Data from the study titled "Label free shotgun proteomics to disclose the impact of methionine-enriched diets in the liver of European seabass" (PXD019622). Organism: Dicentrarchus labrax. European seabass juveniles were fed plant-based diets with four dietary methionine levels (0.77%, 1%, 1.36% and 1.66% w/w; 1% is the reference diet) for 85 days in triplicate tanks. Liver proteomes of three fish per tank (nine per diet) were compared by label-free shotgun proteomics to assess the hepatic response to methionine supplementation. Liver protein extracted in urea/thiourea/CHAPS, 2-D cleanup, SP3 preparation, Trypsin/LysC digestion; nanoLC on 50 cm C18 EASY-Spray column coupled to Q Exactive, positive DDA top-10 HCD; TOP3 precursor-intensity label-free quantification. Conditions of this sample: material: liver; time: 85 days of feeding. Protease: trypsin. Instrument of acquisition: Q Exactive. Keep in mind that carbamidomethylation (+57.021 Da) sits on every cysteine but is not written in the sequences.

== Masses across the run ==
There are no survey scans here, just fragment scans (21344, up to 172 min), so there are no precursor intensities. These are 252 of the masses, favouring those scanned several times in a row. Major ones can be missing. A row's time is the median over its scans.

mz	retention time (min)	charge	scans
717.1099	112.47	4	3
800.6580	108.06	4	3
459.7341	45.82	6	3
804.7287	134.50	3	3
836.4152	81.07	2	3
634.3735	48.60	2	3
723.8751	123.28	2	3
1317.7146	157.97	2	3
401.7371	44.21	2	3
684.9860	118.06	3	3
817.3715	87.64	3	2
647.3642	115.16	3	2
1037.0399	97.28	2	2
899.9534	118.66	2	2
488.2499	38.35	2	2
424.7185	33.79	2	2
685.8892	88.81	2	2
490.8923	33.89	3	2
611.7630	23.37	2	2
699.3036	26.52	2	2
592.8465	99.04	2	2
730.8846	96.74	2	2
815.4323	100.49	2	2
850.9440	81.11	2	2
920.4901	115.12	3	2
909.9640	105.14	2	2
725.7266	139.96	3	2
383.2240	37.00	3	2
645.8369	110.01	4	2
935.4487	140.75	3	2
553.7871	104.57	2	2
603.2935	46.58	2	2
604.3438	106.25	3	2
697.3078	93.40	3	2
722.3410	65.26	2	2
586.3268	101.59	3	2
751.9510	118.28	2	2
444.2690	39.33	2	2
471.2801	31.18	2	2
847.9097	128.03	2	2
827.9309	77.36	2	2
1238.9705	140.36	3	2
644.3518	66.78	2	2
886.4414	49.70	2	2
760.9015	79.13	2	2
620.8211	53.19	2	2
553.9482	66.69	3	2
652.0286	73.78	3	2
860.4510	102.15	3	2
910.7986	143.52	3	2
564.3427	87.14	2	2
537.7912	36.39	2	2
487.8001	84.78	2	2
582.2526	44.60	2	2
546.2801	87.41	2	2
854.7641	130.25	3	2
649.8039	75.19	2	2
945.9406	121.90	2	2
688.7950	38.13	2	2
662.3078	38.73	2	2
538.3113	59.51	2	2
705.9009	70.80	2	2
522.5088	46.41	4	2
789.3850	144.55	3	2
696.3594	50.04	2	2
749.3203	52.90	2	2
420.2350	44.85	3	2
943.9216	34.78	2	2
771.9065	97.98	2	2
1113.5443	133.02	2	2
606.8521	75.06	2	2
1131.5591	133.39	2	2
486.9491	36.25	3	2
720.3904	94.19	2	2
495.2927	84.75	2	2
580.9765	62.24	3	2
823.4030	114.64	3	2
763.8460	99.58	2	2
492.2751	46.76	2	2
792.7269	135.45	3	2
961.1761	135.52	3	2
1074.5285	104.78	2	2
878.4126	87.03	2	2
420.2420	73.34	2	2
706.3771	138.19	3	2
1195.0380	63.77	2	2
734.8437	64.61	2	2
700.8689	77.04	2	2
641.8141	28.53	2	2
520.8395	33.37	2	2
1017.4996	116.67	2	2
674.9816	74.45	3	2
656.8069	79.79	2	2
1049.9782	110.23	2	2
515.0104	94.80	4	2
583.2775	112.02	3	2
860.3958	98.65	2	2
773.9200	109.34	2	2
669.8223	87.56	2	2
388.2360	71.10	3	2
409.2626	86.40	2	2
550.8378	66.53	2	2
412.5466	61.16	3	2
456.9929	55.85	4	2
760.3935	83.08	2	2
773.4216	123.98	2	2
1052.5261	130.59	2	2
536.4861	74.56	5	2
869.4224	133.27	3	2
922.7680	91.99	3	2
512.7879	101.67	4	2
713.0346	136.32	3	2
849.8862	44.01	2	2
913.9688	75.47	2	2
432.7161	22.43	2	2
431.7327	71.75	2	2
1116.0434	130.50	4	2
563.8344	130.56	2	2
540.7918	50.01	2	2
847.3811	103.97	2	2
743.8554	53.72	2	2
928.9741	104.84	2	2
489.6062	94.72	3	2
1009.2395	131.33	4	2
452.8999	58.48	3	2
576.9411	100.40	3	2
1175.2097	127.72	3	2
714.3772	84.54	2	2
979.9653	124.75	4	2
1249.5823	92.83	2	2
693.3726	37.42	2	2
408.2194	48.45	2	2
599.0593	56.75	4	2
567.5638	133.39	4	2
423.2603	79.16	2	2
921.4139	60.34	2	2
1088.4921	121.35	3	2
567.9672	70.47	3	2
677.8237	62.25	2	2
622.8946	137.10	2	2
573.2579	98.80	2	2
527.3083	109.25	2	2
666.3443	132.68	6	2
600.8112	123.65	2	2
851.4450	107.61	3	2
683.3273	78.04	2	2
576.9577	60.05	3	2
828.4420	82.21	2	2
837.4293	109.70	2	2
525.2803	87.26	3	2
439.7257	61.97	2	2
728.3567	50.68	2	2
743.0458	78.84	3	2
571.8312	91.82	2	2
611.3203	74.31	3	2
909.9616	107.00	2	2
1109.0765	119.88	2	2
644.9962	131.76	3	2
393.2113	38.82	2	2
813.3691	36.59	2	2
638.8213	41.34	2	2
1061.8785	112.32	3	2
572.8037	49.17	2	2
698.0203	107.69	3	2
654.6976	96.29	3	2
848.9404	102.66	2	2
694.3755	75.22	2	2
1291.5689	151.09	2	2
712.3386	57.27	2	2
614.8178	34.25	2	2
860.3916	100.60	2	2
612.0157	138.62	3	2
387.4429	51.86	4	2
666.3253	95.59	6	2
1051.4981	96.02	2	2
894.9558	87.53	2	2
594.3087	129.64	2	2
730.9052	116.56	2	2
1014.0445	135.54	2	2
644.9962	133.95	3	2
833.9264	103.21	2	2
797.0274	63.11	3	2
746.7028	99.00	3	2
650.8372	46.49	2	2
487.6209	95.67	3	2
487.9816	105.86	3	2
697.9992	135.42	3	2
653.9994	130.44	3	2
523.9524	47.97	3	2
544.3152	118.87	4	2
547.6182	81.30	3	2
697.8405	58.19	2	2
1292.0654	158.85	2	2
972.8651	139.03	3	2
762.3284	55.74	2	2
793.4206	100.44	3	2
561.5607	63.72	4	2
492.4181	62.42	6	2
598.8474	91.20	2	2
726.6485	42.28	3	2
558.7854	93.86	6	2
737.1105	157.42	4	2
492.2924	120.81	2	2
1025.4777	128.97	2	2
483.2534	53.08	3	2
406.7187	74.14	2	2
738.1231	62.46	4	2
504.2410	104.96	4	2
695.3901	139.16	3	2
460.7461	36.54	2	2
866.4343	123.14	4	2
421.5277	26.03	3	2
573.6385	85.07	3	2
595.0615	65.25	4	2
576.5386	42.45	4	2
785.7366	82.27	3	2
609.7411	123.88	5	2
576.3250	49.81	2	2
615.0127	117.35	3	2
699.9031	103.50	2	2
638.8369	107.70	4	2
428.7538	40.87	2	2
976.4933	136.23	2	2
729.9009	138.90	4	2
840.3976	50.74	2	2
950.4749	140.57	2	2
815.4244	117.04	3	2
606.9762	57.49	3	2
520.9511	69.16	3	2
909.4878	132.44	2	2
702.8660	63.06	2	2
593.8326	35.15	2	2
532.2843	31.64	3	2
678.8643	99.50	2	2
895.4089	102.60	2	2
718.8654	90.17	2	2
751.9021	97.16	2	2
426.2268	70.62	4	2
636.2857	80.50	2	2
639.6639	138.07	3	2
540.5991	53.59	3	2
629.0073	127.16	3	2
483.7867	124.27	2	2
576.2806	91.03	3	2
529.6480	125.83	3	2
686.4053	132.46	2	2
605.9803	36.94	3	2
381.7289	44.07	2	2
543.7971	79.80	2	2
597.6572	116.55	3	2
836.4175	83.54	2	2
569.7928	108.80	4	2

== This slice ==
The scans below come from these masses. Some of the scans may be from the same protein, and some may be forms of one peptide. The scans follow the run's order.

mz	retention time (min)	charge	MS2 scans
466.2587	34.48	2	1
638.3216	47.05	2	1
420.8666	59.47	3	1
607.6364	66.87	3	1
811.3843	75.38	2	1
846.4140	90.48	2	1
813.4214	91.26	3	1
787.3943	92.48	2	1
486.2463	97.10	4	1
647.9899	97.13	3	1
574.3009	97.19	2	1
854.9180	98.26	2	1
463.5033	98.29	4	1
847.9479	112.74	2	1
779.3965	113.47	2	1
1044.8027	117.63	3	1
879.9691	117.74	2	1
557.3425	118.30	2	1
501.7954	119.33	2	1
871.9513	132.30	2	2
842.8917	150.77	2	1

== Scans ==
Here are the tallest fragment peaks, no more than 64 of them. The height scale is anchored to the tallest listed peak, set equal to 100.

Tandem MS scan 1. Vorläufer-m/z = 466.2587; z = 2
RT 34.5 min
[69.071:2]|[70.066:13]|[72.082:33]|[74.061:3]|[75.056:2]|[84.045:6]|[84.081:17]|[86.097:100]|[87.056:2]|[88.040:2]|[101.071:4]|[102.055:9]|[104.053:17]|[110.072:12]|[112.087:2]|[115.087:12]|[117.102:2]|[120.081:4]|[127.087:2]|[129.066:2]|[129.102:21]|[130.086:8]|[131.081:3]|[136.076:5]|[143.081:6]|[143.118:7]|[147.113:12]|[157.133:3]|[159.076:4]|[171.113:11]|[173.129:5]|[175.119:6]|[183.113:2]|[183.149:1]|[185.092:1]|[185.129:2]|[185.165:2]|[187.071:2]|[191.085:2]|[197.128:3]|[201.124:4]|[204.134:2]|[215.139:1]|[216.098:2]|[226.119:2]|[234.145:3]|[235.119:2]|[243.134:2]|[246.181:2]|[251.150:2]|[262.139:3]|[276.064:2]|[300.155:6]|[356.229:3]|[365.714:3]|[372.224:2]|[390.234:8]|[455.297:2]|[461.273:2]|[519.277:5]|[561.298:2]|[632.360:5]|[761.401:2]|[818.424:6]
Ions assigned:
* 72.08 = imm(V)
* 84.05 = imm(E-H2O)
* 84.08 = imm(K-NH3)
* 86.10 = imm(L/I)
* 102.06 = imm(E)
* 129.10 = y1-H2O
* 130.09 = y1-NH3
* 143.12 = a2
* 147.11 = y1
* 159.08 = int GE-CO
* 171.11 = b2
* 187.07 = int GE
* 215.14 = int EL-CO
* 243.13 = int EL
* 246.18 = y2
* 300.16 = b3
* 372.22 = y4-H2O
* 390.23 = y4
* 519.28 = y5
* 632.36 = y6
* 761.40 = y7
* 818.42 = y8
Peptide: LGELEGSVK, probability 99%

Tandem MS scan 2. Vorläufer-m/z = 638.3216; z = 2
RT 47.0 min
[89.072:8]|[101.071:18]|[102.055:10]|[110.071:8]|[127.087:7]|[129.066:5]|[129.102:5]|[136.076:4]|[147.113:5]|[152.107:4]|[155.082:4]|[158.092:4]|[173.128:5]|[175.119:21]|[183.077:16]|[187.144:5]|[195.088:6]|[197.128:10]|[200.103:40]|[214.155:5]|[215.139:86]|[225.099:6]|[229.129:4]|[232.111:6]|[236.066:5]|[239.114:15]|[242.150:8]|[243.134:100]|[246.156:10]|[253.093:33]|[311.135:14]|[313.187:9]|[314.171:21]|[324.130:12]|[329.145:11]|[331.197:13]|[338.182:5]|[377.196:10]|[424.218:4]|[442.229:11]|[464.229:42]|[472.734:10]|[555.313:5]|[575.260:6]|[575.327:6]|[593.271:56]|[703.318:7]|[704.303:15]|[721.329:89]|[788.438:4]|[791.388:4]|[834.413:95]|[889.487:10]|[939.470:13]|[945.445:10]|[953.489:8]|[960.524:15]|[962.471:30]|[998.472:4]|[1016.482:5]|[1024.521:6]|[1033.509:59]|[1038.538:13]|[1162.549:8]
Ions assigned:
* 101.07 = imm(Q)
* 102.06 = imm(E)
* 158.09 = y1-NH3
* 175.12 = y1
* 200.10 = int AQ
* 214.16 = int QL-CO
* 215.14 = a2
* 229.13 = y2-NH3
* 242.15 = int QL
* 243.13 = b2
* 246.16 = y2
* 311.14 = int EAQ-H2O
* 313.19 = int AQL
* 314.17 = b3
* 329.15 = int EAQ
* 377.20 = y3
* 424.22 = b4-H2O
* 442.23 = b4
* 464.23 = y4
* 472.73 = y8-H2O++
* 555.31 = b5
* 575.26 = y5-H2O
* 593.27 = y5
* 703.32 = y6-H2O
* 704.30 = y6-NH3
* 721.33 = y6
* 834.41 = y7
* 945.45 = y8-NH3
* 962.47 = y8
* 1016.48 = y9-NH3
* 1033.51 = y9
* 1162.55 = y10
Peptide: LEAQLQESMAR, probability 99%

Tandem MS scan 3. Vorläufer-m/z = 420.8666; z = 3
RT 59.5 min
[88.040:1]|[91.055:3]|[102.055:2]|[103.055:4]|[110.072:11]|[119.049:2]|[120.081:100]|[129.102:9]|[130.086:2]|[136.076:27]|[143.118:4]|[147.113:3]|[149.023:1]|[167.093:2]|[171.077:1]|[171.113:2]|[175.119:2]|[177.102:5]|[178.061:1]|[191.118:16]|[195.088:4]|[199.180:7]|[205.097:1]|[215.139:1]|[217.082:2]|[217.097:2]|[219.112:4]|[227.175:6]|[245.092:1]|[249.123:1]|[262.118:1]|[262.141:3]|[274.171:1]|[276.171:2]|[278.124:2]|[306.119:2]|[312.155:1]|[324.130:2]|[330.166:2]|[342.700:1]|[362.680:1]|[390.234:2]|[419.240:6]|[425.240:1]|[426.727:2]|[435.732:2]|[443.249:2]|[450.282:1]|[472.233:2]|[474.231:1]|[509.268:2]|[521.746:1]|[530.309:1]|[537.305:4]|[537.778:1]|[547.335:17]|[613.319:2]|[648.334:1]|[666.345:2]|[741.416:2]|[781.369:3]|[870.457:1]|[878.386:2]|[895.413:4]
Ions assigned:
* 88.04 = imm(D)
* 102.06 = imm(E)
* 120.08 = imm(F)
* 129.10 = y1-H2O
* 130.09 = y1-NH3
* 147.11 = y1
* 191.12 = a2
* 219.11 = b2
* 262.12 = int FN
* 262.14 = y2
* 276.17 = int FK
* 390.23 = y3
* 521.75 = y8++
* 537.31 = y4
* 648.33 = y5-H2O
* 666.35 = y5
* 781.37 = y6
* 878.39 = y7-NH3
* 895.41 = y7
Peptide: FAFNDEFKDK, probability 99%
Likely also present: ILTDYGFEGHPFRK [z=4] - b2 227.18, b4 443.25, y3 450.28, y4 547.34, y6 741.42, y7 870.46

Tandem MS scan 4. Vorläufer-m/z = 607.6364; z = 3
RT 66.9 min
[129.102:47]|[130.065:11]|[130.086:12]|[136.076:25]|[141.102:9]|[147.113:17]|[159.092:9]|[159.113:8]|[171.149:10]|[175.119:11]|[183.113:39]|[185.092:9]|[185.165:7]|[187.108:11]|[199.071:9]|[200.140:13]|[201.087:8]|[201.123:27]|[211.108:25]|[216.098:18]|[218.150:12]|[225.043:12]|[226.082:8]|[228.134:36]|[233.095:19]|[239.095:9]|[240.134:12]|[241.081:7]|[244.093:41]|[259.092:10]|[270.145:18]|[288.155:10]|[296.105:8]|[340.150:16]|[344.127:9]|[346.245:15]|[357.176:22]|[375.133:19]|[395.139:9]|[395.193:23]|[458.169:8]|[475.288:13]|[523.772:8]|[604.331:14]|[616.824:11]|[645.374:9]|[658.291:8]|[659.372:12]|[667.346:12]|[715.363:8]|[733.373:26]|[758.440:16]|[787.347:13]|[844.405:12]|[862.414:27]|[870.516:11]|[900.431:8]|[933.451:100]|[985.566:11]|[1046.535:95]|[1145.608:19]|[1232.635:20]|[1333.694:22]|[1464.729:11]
Ions assigned:
* 129.10 = y1-H2O
* 130.09 = y1-NH3
* 147.11 = y1
* 159.11 = int SV-CO
* 187.11 = int SV
* 200.14 = a2
* 201.09 = int AE
* 201.12 = y2-NH3
* 211.11 = b2-NH3
* 216.10 = int NE-CO
* 218.15 = y2
* 226.08 = int NE-H2O
* 228.13 = b2
* 233.10 = int MT
* 241.08 = int EE-H2O
* 244.09 = int NE
* 259.09 = int EE
* 270.15 = int TSV-H2O
* 288.16 = int TSV
* 340.15 = b3-NH3
* 346.25 = y3
* 357.18 = b3
* 375.13 = int NEM
* 475.29 = y4
* 523.77 = y9++
* 604.33 = y5
* 616.82 = y11++
* 658.29 = b6-H2O
* 667.35 = y12++
* 715.36 = y6-H2O
* 733.37 = y6
* 844.41 = y7-H2O
* 862.41 = y7
* 933.45 = y8
* 1046.54 = y9
* 1145.61 = y10
* 1232.64 = y11
* 1333.69 = y12
* 1464.73 = y13
Peptide: INEMTSVLAEEEEKAK, probability 99%

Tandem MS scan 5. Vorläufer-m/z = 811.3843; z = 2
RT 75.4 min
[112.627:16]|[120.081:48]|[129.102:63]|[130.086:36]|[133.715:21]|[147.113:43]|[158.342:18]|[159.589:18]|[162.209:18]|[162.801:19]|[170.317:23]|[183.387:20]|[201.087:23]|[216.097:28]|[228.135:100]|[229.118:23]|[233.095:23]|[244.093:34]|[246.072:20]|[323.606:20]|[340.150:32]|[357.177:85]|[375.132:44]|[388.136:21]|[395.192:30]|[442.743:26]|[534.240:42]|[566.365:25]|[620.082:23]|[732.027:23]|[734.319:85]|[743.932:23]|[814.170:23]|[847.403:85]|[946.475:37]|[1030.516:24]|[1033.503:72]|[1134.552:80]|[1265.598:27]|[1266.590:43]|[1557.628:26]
Against scan 4, the neutral mass is about 199.13 Da lighter. Shared peaks include that scan's b2, b3 and y1. Moved by the same mass: that scan's y6 to 534.24 (y4 here), y8 to 734.32 (y6 here), y9 to 847.40 (y7 here), y10 to 946.48 (y8 here), y11 to 1033.50 (y9 here).
Ions assigned:
* 129.10 = y1-H2O
* 130.09 = y1-NH3
* 147.11 = y1
* 201.09 = int AE
* 216.10 = int NE-CO
* 228.14 = b2
* 233.10 = int MT
* 244.09 = int NE
* 340.15 = b3-NH3
* 357.18 = b3
* 375.13 = int NEM
* 388.14 = int EEE
* 534.24 = y4
* 734.32 = y6
* 847.40 = y7
* 946.48 = y8
* 1033.50 = y9
* 1134.55 = y10
* 1265.60 = y11
Peptide: INEMTSVLAEEEEK, probability 99%

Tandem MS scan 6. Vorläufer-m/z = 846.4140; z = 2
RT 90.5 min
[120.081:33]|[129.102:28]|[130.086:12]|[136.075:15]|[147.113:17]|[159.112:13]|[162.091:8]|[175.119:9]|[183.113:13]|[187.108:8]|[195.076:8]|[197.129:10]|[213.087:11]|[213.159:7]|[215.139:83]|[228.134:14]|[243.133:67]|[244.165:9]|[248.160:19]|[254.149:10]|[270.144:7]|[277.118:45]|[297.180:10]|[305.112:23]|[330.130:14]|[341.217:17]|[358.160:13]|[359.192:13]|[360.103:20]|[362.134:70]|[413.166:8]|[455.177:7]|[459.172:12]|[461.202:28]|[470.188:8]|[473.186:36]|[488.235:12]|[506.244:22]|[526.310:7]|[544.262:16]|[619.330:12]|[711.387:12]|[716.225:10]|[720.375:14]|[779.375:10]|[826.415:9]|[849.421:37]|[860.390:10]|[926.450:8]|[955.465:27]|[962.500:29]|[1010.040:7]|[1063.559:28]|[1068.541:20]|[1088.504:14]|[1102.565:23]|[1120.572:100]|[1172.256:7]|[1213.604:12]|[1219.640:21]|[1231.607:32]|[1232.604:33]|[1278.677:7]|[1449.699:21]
Ions assigned:
* 129.10 = y1-H2O
* 130.09 = y1-NH3
* 147.11 = y1
* 215.14 = a2
* 243.13 = b2
* 248.16 = y2
* 330.13 = int DDV
* 358.16 = b3
* 359.19 = y3-H2O
* 360.10 = int EDD
* 455.18 = b4-H2O
* 459.17 = int EDDV
* 473.19 = b4
* 488.24 = y4-H2O
* 506.24 = y4
* 619.33 = y5
* 720.38 = y6
* 849.42 = y7
* 962.50 = y8
* 1063.56 = y9
* 1102.57 = y10-H2O
* 1120.57 = y10
* 1219.64 = y11
* 1449.70 = y13
Peptide: LEDDVGTIETLEETK, probability 99%

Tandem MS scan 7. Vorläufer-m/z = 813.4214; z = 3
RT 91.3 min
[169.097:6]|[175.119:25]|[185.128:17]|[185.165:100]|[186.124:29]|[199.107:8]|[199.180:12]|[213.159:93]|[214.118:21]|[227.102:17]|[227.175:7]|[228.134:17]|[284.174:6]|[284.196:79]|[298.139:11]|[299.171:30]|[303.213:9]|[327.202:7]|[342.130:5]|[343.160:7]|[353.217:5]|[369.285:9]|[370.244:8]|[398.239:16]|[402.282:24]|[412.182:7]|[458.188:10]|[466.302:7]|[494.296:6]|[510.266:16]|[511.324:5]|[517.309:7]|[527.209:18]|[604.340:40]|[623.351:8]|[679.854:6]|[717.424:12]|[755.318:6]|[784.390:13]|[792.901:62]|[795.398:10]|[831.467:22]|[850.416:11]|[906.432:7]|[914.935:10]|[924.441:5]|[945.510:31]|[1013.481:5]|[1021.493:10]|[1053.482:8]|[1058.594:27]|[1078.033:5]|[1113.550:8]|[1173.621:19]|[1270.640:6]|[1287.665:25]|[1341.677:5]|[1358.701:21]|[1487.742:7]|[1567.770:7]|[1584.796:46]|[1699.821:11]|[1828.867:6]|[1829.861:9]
Ions assigned:
* 175.12 = y1
* 185.13 = int IA
* 185.17 = a2
* 186.12 = int NV-CO
* 199.11 = int PE-CO
* 213.16 = b2
* 214.12 = int NV
* 227.10 = int PE
* 228.13 = int IN
* 284.20 = b3
* 298.14 = int PEA
* 299.17 = int AIN
* 303.21 = y2
* 327.20 = int INV
* 342.13 = int EDP
* 343.16 = int NVE
* 398.24 = int AINV
* 402.28 = y3
* 412.18 = int PEAN
* 458.19 = int NVED
* 494.30 = b5-NH3
* 511.32 = b5
* 517.31 = y4
* 527.21 = int PEAND
* 604.34 = y5
* 679.85 = y12++
* 717.42 = y6
* 784.39 = y14-NH3++
* 792.90 = y14++
* 831.47 = y7
* 850.42 = y15++
* 914.94 = y16++
* 945.51 = y8
* 1021.49 = y18++
* 1058.59 = y9
* 1078.03 = y19++
* 1113.55 = y20++
* 1173.62 = y10
* 1270.64 = y11-NH3
* 1287.67 = y11
* 1341.68 = y12-NH3
* 1358.70 = y12
* 1487.74 = y13
* 1567.77 = y14-NH3
* 1584.80 = y14
* 1699.82 = y15
* 1828.87 = y16
* 1829.86 = y16 M+1
Peptide: VIAINVEDPEANDLNNISDVKR, probability 99%

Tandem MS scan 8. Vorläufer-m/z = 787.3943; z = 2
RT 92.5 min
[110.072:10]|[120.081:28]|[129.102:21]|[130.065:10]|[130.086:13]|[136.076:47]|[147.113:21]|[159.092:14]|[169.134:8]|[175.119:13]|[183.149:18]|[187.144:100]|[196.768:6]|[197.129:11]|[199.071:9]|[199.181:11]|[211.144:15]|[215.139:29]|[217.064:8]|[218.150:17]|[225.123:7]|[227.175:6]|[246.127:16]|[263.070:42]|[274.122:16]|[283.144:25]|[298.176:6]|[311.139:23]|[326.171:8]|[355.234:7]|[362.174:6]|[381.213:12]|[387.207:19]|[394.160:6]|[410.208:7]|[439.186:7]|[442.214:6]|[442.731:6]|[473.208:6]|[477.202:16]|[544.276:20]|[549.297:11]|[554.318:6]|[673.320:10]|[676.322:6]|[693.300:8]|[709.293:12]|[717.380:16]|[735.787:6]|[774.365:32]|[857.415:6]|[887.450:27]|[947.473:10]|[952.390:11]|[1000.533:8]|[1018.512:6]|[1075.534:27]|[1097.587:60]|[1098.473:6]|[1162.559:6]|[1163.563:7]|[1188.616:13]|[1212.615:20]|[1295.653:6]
Ions assigned:
* 129.10 = y1-H2O
* 130.09 = y1-NH3
* 136.08 = imm(Y)
* 147.11 = y1
* 183.15 = int PI-CO
* 187.14 = a2
* 197.13 = b2-H2O
* 199.18 = int II-CO
* 211.14 = int PI
* 215.14 = b2
* 218.15 = y2
* 227.18 = int II
* 263.07 = int M(ox)D
* 298.18 = b3-CH4SO
* 326.17 = int DPI
* 362.17 = b3
* 381.21 = y3
* 394.16 = int TEY
* 473.21 = int LM(ox)DP
* 477.20 = b4
* 544.28 = y4
* 549.30 = y9++
* 554.32 = int PIITE
* 673.32 = y5
* 717.38 = int PIITEY
* 774.37 = y6
* 887.45 = y7
* 1000.53 = y8
* 1097.59 = y9
* 1212.62 = y10
* 1295.65 = y11-CH4SO
Peptide: TLM(ox)DPIITEYYAK, probability 99%
Likely also present: CLLLGAGTLGCNVAR [z=2] - y1 175.12, b2 274.12, b3 387.21, y6 676.32, y9 947.47, y10 1018.51, y11 1075.53, y12 1188.62

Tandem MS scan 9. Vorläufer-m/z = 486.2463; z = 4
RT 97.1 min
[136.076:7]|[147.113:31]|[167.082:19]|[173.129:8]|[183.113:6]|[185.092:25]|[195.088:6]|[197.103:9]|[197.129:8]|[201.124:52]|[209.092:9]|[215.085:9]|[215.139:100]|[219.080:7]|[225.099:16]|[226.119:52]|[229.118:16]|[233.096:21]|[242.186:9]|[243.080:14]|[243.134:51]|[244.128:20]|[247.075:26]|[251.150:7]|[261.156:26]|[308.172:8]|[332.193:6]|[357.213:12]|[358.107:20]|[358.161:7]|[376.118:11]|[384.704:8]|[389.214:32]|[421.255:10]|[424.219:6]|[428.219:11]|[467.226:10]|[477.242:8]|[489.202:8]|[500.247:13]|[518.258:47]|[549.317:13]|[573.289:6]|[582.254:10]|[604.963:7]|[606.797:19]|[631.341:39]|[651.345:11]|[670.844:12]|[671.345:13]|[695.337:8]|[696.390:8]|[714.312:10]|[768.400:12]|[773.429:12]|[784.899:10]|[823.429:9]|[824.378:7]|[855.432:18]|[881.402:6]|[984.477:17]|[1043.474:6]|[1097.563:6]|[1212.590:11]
Ions assigned:
* 147.11 = y1
* 197.10 = int SH-CO
* 201.12 = int DL-CO
* 215.14 = a2
* 219.08 = int MD-CO
* 225.10 = int SH
* 229.12 = int DL
* 242.19 = int LK
* 243.13 = b2
* 244.13 = y2-NH3
* 247.08 = int MD
* 251.15 = int HI
* 261.16 = y2
* 332.19 = y3
* 357.21 = int DLK
* 358.11 = int EMD-H2O
* 358.16 = int DIE
* 376.12 = int EMD
* 384.70 = y7++
* 389.21 = y4
* 428.22 = y8++
* 467.23 = int IESH
* 489.20 = b4
* 500.25 = y5-H2O
* 518.26 = y5
* 606.80 = y11++
* 631.34 = y6
* 670.84 = y12++
* 671.35 = y12++ M+1
* 768.40 = y7
* 784.90 = y14++
* 855.43 = y8
* 984.48 = y9
* 1097.56 = y10
* 1212.59 = y11
Peptide: LEMDLKDIESHIEGANK, probability 99%

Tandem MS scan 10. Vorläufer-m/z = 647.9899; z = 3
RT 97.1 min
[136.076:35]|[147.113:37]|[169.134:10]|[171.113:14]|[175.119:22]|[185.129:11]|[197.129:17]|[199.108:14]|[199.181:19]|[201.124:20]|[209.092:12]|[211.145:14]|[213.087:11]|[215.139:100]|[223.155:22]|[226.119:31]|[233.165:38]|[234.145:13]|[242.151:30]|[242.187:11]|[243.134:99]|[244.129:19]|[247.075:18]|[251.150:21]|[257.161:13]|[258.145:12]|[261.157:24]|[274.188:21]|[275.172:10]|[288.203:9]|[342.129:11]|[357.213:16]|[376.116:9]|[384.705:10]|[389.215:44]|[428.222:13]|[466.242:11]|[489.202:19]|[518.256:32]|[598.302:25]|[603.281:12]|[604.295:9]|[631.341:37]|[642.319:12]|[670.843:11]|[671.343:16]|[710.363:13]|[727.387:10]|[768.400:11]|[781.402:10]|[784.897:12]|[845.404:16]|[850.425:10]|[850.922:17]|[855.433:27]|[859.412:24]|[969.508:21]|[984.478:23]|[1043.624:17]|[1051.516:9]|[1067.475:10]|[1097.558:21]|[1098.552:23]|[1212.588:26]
The same neutral mass as scan 9, at another charge and at about the same time. Recurring here: that scan's y7++, y8, y8++, y9, y10, y11, y12++ and y14++.
Ions assigned:
* 147.11 = y1
* 215.14 = a2
* 223.16 = int HI-CO
* 242.19 = int LK
* 243.13 = b2
* 244.13 = y2-NH3
* 247.08 = int MD
* 251.15 = int HI
* 261.16 = y2
* 357.21 = int DLK
* 376.12 = int EMD
* 384.71 = y7++
* 389.22 = y4
* 428.22 = y8++
* 489.20 = b4
* 518.26 = y5
* 631.34 = y6
* 642.32 = precursor-NH3+++
* 670.84 = y12++
* 671.34 = y12++ M+1
* 727.39 = y13++
* 768.40 = y7
* 784.90 = y14++
* 845.40 = b7
* 850.43 = y15++
* 850.92 = y15++ M+1
* 855.43 = y8
* 984.48 = y9
* 1097.56 = y10
* 1212.59 = y11
Peptide: LEMDLKDIESHIEGANK, probability 99%

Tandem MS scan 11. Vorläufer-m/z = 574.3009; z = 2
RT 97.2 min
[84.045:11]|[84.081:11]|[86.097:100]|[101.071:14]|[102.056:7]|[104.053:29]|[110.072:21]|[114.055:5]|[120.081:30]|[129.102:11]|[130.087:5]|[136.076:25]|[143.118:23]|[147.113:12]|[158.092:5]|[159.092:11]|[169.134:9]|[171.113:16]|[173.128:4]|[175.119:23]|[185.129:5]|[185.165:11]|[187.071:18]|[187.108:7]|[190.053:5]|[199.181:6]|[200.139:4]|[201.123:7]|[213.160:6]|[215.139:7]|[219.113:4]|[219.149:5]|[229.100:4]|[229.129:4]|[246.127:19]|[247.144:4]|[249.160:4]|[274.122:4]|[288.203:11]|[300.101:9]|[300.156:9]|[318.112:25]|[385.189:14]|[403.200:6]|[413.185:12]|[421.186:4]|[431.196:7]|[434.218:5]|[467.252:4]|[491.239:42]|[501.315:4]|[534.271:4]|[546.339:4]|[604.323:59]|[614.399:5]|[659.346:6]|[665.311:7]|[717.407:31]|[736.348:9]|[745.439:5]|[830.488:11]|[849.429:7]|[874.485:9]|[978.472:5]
Ions assigned:
* 84.05 = imm(E-H2O)
* 86.10 = imm(L/I)
* 102.06 = a1
* 104.05 = imm(M)
* 143.12 = int LG-CO
* 158.09 = y1-NH3
* 171.11 = int LG
* 175.12 = y1
* 187.07 = b2
* 229.13 = y2-NH3
* 300.10 = b3-H2O
* 318.11 = b3
* 403.20 = a4
* 413.19 = b4-H2O
* 431.20 = b4
* 434.22 = y4
* 491.24 = y5
* 604.32 = y6
* 717.41 = y7
* 830.49 = y8
Peptide: EGMLILGGMAR, probability 99%

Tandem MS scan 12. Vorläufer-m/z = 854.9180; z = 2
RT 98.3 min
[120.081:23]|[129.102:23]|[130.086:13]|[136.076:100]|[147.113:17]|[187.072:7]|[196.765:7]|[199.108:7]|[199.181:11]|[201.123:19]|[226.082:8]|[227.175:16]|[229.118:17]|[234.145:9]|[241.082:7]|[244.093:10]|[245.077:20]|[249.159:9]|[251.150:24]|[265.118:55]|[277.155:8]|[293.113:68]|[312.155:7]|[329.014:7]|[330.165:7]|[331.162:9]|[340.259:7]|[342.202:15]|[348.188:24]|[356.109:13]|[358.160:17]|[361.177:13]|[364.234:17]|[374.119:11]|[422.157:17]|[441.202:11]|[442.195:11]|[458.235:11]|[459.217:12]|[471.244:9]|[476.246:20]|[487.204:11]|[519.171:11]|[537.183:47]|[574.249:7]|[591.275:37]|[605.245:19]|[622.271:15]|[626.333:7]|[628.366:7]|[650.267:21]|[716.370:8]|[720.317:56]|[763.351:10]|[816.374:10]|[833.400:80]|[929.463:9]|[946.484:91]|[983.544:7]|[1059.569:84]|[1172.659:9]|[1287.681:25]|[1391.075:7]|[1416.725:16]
Ions assigned:
* 129.10 = y1-H2O
* 130.09 = y1-NH3
* 136.08 = imm(Y)
* 147.11 = y1
* 199.18 = int IL-CO
* 201.12 = int DI-CO
* 227.18 = int IL
* 229.12 = int DI
* 234.15 = y2
* 244.09 = int DQ
* 245.08 = int ED
* 265.12 = a2
* 293.11 = b2
* 331.16 = y3-NH3
* 340.26 = int ILL
* 342.20 = int DIL
* 348.19 = y3
* 356.11 = int EED-H2O
* 358.16 = int EDI
* 374.12 = int EED
* 422.16 = b3
* 458.24 = y4-H2O
* 459.22 = y4-NH3
* 471.24 = int EDIL
* 476.25 = y4
* 487.20 = int EEDI
* 519.17 = b4-H2O
* 537.18 = b4
* 574.25 = y5-NH3
* 591.28 = y5
* 622.27 = a5
* 650.27 = b5
* 720.32 = y6
* 763.35 = b6
* 816.37 = y7-NH3
* 833.40 = y7
* 929.46 = y8-NH3
* 946.48 = y8
* 1059.57 = y9
* 1172.66 = y10
* 1287.68 = y11
* 1416.73 = y12
Peptide: YEEDILLLEDQNSK, probability 99%

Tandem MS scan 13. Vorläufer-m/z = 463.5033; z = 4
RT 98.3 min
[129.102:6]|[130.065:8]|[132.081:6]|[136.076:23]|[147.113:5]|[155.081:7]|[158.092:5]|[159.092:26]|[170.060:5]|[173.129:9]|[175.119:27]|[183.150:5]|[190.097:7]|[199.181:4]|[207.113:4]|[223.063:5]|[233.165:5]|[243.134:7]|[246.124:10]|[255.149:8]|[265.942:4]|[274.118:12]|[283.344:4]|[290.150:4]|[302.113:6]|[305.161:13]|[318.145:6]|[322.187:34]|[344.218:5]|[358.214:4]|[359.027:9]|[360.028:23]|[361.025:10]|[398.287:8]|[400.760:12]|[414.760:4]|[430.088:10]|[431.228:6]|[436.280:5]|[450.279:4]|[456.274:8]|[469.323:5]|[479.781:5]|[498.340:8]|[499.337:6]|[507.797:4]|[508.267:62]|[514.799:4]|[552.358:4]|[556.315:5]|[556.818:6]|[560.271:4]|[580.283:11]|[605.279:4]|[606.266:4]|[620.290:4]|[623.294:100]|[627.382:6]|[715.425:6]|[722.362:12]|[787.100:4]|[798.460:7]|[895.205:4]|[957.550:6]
Ions assigned:
* 136.08 = imm(Y)
* 155.08 = int PG
* 158.09 = y1-NH3
* 159.09 = imm(W)
* 175.12 = y1
* 243.13 = int LE
* 246.12 = y3-NH3++
* 274.12 = int DW-CO
* 302.11 = int DW
* 305.16 = y2-NH3
* 318.15 = int PGY
* 322.19 = y2
* 358.21 = b6++
* 398.29 = b3
* 414.76 = b7++
* 431.23 = int PGYL
* 508.27 = y3
* 514.80 = b9++
* 552.36 = b5
* 556.32 = b10-H2O++
* 556.82 = b10-H2O++ M+1
* 560.27 = int PGYLE
* 605.28 = y4-H2O
* 606.27 = y4-NH3
* 623.29 = y4
* 715.43 = b6
* 722.36 = y5
* 957.55 = b8
Peptide: RLKPGYLEATVDWFR, probability 99%

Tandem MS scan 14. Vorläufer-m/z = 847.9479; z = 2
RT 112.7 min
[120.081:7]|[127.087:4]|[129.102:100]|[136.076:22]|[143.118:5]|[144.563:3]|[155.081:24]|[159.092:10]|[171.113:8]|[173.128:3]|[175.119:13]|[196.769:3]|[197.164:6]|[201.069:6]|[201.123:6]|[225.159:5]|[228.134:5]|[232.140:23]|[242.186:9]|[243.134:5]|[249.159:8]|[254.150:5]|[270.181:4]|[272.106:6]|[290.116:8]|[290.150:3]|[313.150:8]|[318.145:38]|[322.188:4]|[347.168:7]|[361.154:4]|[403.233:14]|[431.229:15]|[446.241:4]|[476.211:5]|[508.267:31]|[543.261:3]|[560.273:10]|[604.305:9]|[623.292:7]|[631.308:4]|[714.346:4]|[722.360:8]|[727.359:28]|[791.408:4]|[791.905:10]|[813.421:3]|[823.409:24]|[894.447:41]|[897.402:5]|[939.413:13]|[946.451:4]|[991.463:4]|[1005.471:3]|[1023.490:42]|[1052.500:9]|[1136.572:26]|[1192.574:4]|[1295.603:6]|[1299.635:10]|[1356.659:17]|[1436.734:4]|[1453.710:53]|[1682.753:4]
Against scan 13, this peptide measures about 156.10 Da lighter. The peaks in common include scan 13's y1, y2, y3, y4 and y5. Moved by the same mass: scan 13's b3 to 242.19 (b2 here).
Ions assigned:
* 120.08 = imm(F)
* 127.09 = int PG-CO
* 136.08 = imm(Y)
* 155.08 = int PG
* 159.09 = imm(W)
* 173.13 = int TV-CO
* 175.12 = y1
* 201.12 = int TV
* 225.16 = b2-NH3
* 242.19 = b2
* 243.13 = int LE
* 318.15 = int PGY
* 322.19 = y2
* 431.23 = int PGYL
* 446.24 = int KPGY
* 508.27 = y3
* 560.27 = y9-NH3++
* 623.29 = y4
* 631.31 = int PGYLEA
* 722.36 = y5
* 727.36 = y12++
* 791.41 = y13++
* 823.41 = y6
* 894.45 = y7
* 1005.47 = y8-H2O
* 1023.49 = y8
* 1136.57 = y9
* 1299.64 = y10
* 1356.66 = y11
* 1453.71 = y12
Peptide: LKPGYLEATVDWFR, probability 99%

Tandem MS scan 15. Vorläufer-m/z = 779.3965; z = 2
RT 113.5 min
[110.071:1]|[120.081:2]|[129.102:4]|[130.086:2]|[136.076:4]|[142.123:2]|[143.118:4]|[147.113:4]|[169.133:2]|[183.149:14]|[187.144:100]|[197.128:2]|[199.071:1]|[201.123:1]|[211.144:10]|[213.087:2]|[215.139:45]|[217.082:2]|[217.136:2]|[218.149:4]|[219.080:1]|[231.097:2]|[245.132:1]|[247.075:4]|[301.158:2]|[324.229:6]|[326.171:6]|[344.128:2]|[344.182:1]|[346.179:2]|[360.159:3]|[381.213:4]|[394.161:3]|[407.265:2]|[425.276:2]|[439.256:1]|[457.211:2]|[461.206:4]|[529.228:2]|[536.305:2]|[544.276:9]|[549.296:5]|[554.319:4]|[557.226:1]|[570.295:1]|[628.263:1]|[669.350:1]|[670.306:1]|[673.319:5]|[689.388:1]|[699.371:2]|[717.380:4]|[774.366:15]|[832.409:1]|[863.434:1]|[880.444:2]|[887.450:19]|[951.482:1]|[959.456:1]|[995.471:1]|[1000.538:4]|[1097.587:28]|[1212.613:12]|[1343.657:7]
Against scan 8, this peptide measures about 16.00 Da lighter. The peaks in common include scan 8's y4, y5, y6, y7, y8, y9, y9++ and y10. Shifted by that mass: scan 8's b3 to 346.18, b4 to 461.21.
Ions assigned:
* 129.10 = y1-H2O
* 130.09 = y1-NH3
* 136.08 = imm(Y)
* 147.11 = y1
* 183.15 = int PI-CO
* 187.14 = a2
* 197.13 = b2-H2O
* 201.12 = y2-NH3
* 211.14 = int PI
* 213.09 = int DP
* 215.14 = b2
* 217.14 = int LM-CO
* 218.15 = y2
* 219.08 = int MD-CO
* 231.10 = int TE
* 245.13 = int LM
* 247.08 = int MD
* 324.23 = int PII
* 326.17 = int DPI
* 344.13 = int MDP
* 344.18 = int ITE
* 346.18 = b3
* 360.16 = int LMD
* 381.21 = y3
* 394.16 = int TEY
* 425.28 = int PIIT
* 439.26 = int DPII
* 457.21 = int LMDP
* 461.21 = b4
* 544.28 = y4
* 549.30 = y9++
* 554.32 = int PIITE
* 557.23 = int TEYY
* 673.32 = y5
* 717.38 = int PIITEY
* 774.37 = y6
* 887.45 = y7
* 1000.54 = y8
* 1097.59 = y9
* 1212.61 = y10
* 1343.66 = y11
Peptide: TLMDPIITEYYAK, probability 99%

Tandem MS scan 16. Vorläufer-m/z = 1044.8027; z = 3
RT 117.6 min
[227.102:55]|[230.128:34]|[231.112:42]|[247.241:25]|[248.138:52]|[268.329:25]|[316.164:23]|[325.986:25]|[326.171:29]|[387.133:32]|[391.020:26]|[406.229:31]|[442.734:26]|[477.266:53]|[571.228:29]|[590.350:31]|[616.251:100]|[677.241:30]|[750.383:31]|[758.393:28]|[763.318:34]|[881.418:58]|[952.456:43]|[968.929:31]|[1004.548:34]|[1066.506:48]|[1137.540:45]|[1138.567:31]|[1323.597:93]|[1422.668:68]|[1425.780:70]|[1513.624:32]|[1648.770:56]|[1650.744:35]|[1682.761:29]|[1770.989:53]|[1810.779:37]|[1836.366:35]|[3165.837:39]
Ions assigned:
* 227.10 = int PE
* 230.13 = y5-H2O++
* 248.14 = a2
* 326.17 = int PEV
* 387.13 = int CPE
* 406.23 = y4
* 477.27 = y5
* 590.35 = y6
* 616.25 = b5-NH3
* 750.38 = y7
* 763.32 = b6-NH3
* 881.42 = y8
* 952.46 = y9
* 1066.51 = y10
* 1137.54 = y11
* 1323.60 = y13
* 1422.67 = y14
* 1648.77 = y16
Peptide: QFGNWFDEATKCPEVGEANAMCIATASK, probability 90%

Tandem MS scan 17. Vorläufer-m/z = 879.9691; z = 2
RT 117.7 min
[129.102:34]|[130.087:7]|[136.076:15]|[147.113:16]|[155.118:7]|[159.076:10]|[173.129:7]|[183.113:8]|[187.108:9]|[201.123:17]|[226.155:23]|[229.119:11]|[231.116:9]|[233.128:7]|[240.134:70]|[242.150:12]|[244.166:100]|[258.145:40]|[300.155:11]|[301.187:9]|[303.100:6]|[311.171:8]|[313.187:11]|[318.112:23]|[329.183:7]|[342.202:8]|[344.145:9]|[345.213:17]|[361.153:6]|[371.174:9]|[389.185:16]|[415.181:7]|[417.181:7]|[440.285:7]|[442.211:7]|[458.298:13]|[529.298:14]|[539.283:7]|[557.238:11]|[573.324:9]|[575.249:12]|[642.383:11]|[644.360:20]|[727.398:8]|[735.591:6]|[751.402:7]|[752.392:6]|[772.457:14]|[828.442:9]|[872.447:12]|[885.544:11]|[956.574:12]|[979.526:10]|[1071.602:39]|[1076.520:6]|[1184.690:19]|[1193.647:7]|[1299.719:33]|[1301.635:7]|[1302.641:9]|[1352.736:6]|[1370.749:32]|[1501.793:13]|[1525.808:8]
Ions assigned:
* 129.10 = y1-H2O
* 130.09 = y1-NH3
* 147.11 = y1
* 159.08 = b2
* 187.11 = int SV
* 201.12 = int DI-CO
* 226.16 = y2-H2O
* 229.12 = int DI
* 231.12 = int VM
* 240.13 = b3-H2O
* 244.17 = y2
* 258.15 = b3
* 300.16 = int ADI
* 318.11 = int MAD
* 344.15 = int DID
* 345.21 = y3
* 371.17 = b4-H2O
* 389.19 = b4
* 415.18 = int ADID
* 417.18 = int VMAD
* 440.29 = y4-H2O
* 442.21 = b5-H2O
* 458.30 = y4
* 557.24 = b6-H2O
* 573.32 = y5
* 575.25 = b6
* 644.36 = y6
* 751.40 = y14++
* 772.46 = y7
* 885.54 = y8
* 956.57 = y9
* 1071.60 = y10
* 1184.69 = y11
* 1299.72 = y12
* 1301.64 = b13
* 1302.64 = b13 M+1
* 1352.74 = y13-H2O
* 1370.75 = y13
* 1501.79 = y14
Peptide: ASVMADIDALKADITPK, probability 99%

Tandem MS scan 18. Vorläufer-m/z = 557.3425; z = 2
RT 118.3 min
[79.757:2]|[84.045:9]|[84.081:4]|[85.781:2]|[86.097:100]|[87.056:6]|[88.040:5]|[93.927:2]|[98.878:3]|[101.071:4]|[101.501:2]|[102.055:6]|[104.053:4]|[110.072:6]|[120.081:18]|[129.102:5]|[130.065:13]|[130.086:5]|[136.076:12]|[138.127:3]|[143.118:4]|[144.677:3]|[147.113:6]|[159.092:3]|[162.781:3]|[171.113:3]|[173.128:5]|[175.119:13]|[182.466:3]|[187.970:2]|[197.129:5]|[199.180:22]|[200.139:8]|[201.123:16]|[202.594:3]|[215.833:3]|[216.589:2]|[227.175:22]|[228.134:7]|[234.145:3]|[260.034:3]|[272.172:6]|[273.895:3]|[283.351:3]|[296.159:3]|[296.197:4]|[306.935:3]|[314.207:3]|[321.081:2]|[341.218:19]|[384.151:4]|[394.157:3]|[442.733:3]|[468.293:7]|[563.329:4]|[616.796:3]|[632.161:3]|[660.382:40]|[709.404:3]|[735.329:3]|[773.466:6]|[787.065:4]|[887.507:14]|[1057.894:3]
Ions assigned:
* 84.05 = imm(Q-NH3)
* 86.10 = imm(L/I)
* 87.06 = imm(N)
* 101.07 = imm(Q)
* 120.08 = imm(F)
* 175.12 = y1
* 199.18 = a2
* 200.14 = int LN-CO
* 227.18 = b2
* 228.13 = int LN
* 341.22 = b3
* 563.33 = y4
* 660.38 = y5
* 773.47 = y6
* 887.51 = y7
Peptide: LLNLPFQIR, probability 99%

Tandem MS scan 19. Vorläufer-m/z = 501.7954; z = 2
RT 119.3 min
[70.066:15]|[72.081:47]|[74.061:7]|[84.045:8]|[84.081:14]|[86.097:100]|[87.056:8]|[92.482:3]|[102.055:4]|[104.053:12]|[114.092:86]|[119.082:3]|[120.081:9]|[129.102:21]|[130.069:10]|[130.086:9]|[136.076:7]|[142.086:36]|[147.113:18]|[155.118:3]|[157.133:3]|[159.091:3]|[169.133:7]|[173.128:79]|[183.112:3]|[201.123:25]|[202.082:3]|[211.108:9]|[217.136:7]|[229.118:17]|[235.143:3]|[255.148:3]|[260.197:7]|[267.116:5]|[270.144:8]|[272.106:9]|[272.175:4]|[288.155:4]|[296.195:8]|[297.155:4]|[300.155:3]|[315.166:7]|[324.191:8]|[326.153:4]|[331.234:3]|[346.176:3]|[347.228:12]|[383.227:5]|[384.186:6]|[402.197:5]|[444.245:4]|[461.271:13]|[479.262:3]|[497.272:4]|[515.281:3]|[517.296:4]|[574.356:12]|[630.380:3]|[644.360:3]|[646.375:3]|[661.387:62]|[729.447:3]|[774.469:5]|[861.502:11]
Ions assigned:
* 72.08 = imm(V)
* 84.08 = imm(K-NH3)
* 86.10 = imm(L/I)
* 87.06 = imm(N)
* 114.09 = a1
* 129.10 = y1-H2O
* 130.09 = y1-NH3
* 142.09 = b1
* 147.11 = y1
* 201.12 = a2
* 202.08 = int NS
* 211.11 = b2-H2O
* 229.12 = b2
* 260.20 = y2
* 270.14 = int SLS-H2O
* 288.16 = int SLS
* 297.16 = int SLN-H2O
* 315.17 = int SLN
* 324.19 = b3-H2O
* 347.23 = y3
* 402.20 = int SLNS
* 444.25 = y4-NH3
* 461.27 = y4
* 574.36 = y5
* 644.36 = y6-NH3
* 661.39 = y6
* 774.47 = y7
* 861.50 = y8
Peptide: (ac)-VSLSLNSLK, probability 99%

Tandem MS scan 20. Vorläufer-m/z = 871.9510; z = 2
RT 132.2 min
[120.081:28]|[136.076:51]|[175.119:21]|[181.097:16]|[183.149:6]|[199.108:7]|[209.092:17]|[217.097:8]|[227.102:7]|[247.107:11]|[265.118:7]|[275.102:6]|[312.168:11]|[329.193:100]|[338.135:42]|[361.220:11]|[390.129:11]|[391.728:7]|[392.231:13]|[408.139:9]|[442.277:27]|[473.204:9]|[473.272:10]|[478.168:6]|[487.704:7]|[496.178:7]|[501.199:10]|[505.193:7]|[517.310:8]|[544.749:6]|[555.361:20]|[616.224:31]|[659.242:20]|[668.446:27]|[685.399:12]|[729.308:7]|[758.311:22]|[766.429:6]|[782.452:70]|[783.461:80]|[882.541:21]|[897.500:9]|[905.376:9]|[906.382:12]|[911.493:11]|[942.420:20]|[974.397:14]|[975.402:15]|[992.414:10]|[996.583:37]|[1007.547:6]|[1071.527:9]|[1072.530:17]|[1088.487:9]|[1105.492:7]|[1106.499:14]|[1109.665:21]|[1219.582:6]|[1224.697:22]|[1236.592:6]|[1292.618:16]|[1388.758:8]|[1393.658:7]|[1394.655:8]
Ions assigned: -
Peptide: no confident match
A peptide near this m/z would explain some peaks: HGGEDYVFSLLTGYCEPPAGVSVR [z=3] - y1 175.12, y3 361.22, b5 496.18, y5 517.31, b6 659.24, y7 685.40, b7 758.31, y8 782.45, b8 905.38, y9 911.49, b9 992.41, y10 1071.53, b10 1105.49

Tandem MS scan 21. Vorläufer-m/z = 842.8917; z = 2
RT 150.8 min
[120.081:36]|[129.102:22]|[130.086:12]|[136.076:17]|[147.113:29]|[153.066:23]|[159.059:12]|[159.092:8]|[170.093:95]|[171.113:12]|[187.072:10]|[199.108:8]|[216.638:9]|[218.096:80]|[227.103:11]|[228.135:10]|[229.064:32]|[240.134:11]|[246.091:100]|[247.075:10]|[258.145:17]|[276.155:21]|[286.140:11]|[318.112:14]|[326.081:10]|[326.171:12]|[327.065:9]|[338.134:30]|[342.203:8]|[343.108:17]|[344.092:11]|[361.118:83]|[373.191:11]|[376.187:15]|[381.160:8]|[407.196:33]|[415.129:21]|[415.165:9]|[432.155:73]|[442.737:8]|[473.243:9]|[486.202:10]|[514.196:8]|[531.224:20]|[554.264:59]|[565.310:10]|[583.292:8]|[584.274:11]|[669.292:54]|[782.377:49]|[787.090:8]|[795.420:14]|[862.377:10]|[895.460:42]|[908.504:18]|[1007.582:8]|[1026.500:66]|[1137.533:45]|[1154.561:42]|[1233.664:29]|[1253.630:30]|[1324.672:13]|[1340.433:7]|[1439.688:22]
Ions assigned:
* 120.08 = imm(F)
* 129.10 = y1-H2O
* 130.09 = y1-NH3
* 147.11 = y1
* 171.11 = int AV
* 187.07 = int DA
* 218.10 = a2
* 228.14 = int VQ
* 229.06 = b2-NH3
* 246.09 = b2
* 247.08 = int MD
* 258.15 = y2-H2O
* 276.16 = y2
* 286.14 = int DAV
* 318.11 = int MDA
* 342.20 = int LLD
* 343.11 = b3-H2O
* 344.09 = b3-NH3
* 361.12 = b3
* 373.19 = int QML
* 376.19 = int LDF
* 407.20 = y3
* 415.13 = b4-NH3
* 432.16 = b4
* 473.24 = int MLLD
* 514.20 = b5-NH3
* 531.22 = b5
* 554.26 = y4
* 669.29 = y5
* 782.38 = y6
* 895.46 = y7
* 1026.50 = y8
* 1137.53 = y9-NH3
* 1154.56 = y9
* 1253.63 = y10
* 1324.67 = y11
* 1439.69 = y12
Peptide: NMDAVQMLLDFMEK, probability 99%

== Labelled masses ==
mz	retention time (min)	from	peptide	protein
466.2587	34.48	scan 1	LGELEGSVK	Myosin-10 (A0A8C4I0B1)
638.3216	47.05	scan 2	LEAQLQESMAR	Myosin-10 (A0A8C4I0B1)
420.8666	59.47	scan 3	FAFNDEFKDK	ppa1b
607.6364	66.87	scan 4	INEMTSVLAEEEEKAK	Myosin-10 (A0A8C4I0B1)
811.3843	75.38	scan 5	INEMTSVLAEEEEK	Myosin-10 (A0A8C4I0B1)
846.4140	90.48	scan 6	LEDDVGTIETLEETK	Myosin-10 (A0A8C4I0B1)
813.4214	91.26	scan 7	VIAINVEDPEANDLNNISDVKR	ppa1b
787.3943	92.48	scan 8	TLM(ox)DPIITEYYAK	Apolipoprotein A-I (A0A8P4GDQ8)
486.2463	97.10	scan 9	LEMDLKDIESHIEGANK	Myosin-10 (A0A8C4I0B1)
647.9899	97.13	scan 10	LEMDLKDIESHIEGANK	Myosin-10 (A0A8C4I0B1)
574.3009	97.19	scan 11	EGMLILGGMAR	Synembryn (A0A8C4IFH0)
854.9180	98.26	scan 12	YEEDILLLEDQNSK	Myosin-10 (A0A8C4I0B1)
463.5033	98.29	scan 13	RLKPGYLEATVDWFR	ppa1b
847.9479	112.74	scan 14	LKPGYLEATVDWFR	ppa1b
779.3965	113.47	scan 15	TLMDPIITEYYAK	Apolipoprotein A-I (A0A8P4GDQ8)
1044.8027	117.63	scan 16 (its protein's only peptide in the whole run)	QFGNWFDEATKCPEVGEANAMCIATASK	PNPO (rests on one peptide)
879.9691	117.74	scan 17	ASVMADIDALKADITPK	Apolipoprotein A-I (A0A8P4GDQ8)
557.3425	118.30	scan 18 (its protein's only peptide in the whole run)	LLNLPFQIR	rbm12bb (rests on one peptide)
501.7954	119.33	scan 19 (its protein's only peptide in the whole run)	(ac)-VSLSLNSLK	acot13 (rests on one peptide)
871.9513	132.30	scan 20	unlabelled	-
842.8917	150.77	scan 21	NMDAVQMLLDFMEK	Synembryn (A0A8C4IFH0)

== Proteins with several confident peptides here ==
- Scans 1, 2, 4, 5, 6, 9, 10 and 12: 7 peptides of Myosin-10 (LOC127356306, A0A8C4I0B1). These scans cover residues 1014-1027, 1039-1054, 1288-1298, 1411-1425, 1653-1669 and 1832-1840 of its 2011 residues.
- Scans 3, 7, 13 and 14: 4 peptides of inorganic diphosphatase (ppa1b, A0A8C4EID5). These scans cover residues 157-192 and 205-214 of its 291 residues.
- Scans 8, 15 and 17: 2 peptides of Apolipoprotein A-I (LOC127362115, A0A8P4GDQ8). These scans cover residues 104-120 and 137-149 of its 263 residues.
- Scans 11 and 21: 2 peptides of Synembryn (A0A8C4IFH0). These scans cover residues 90-100 and 314-327 of its 533 residues.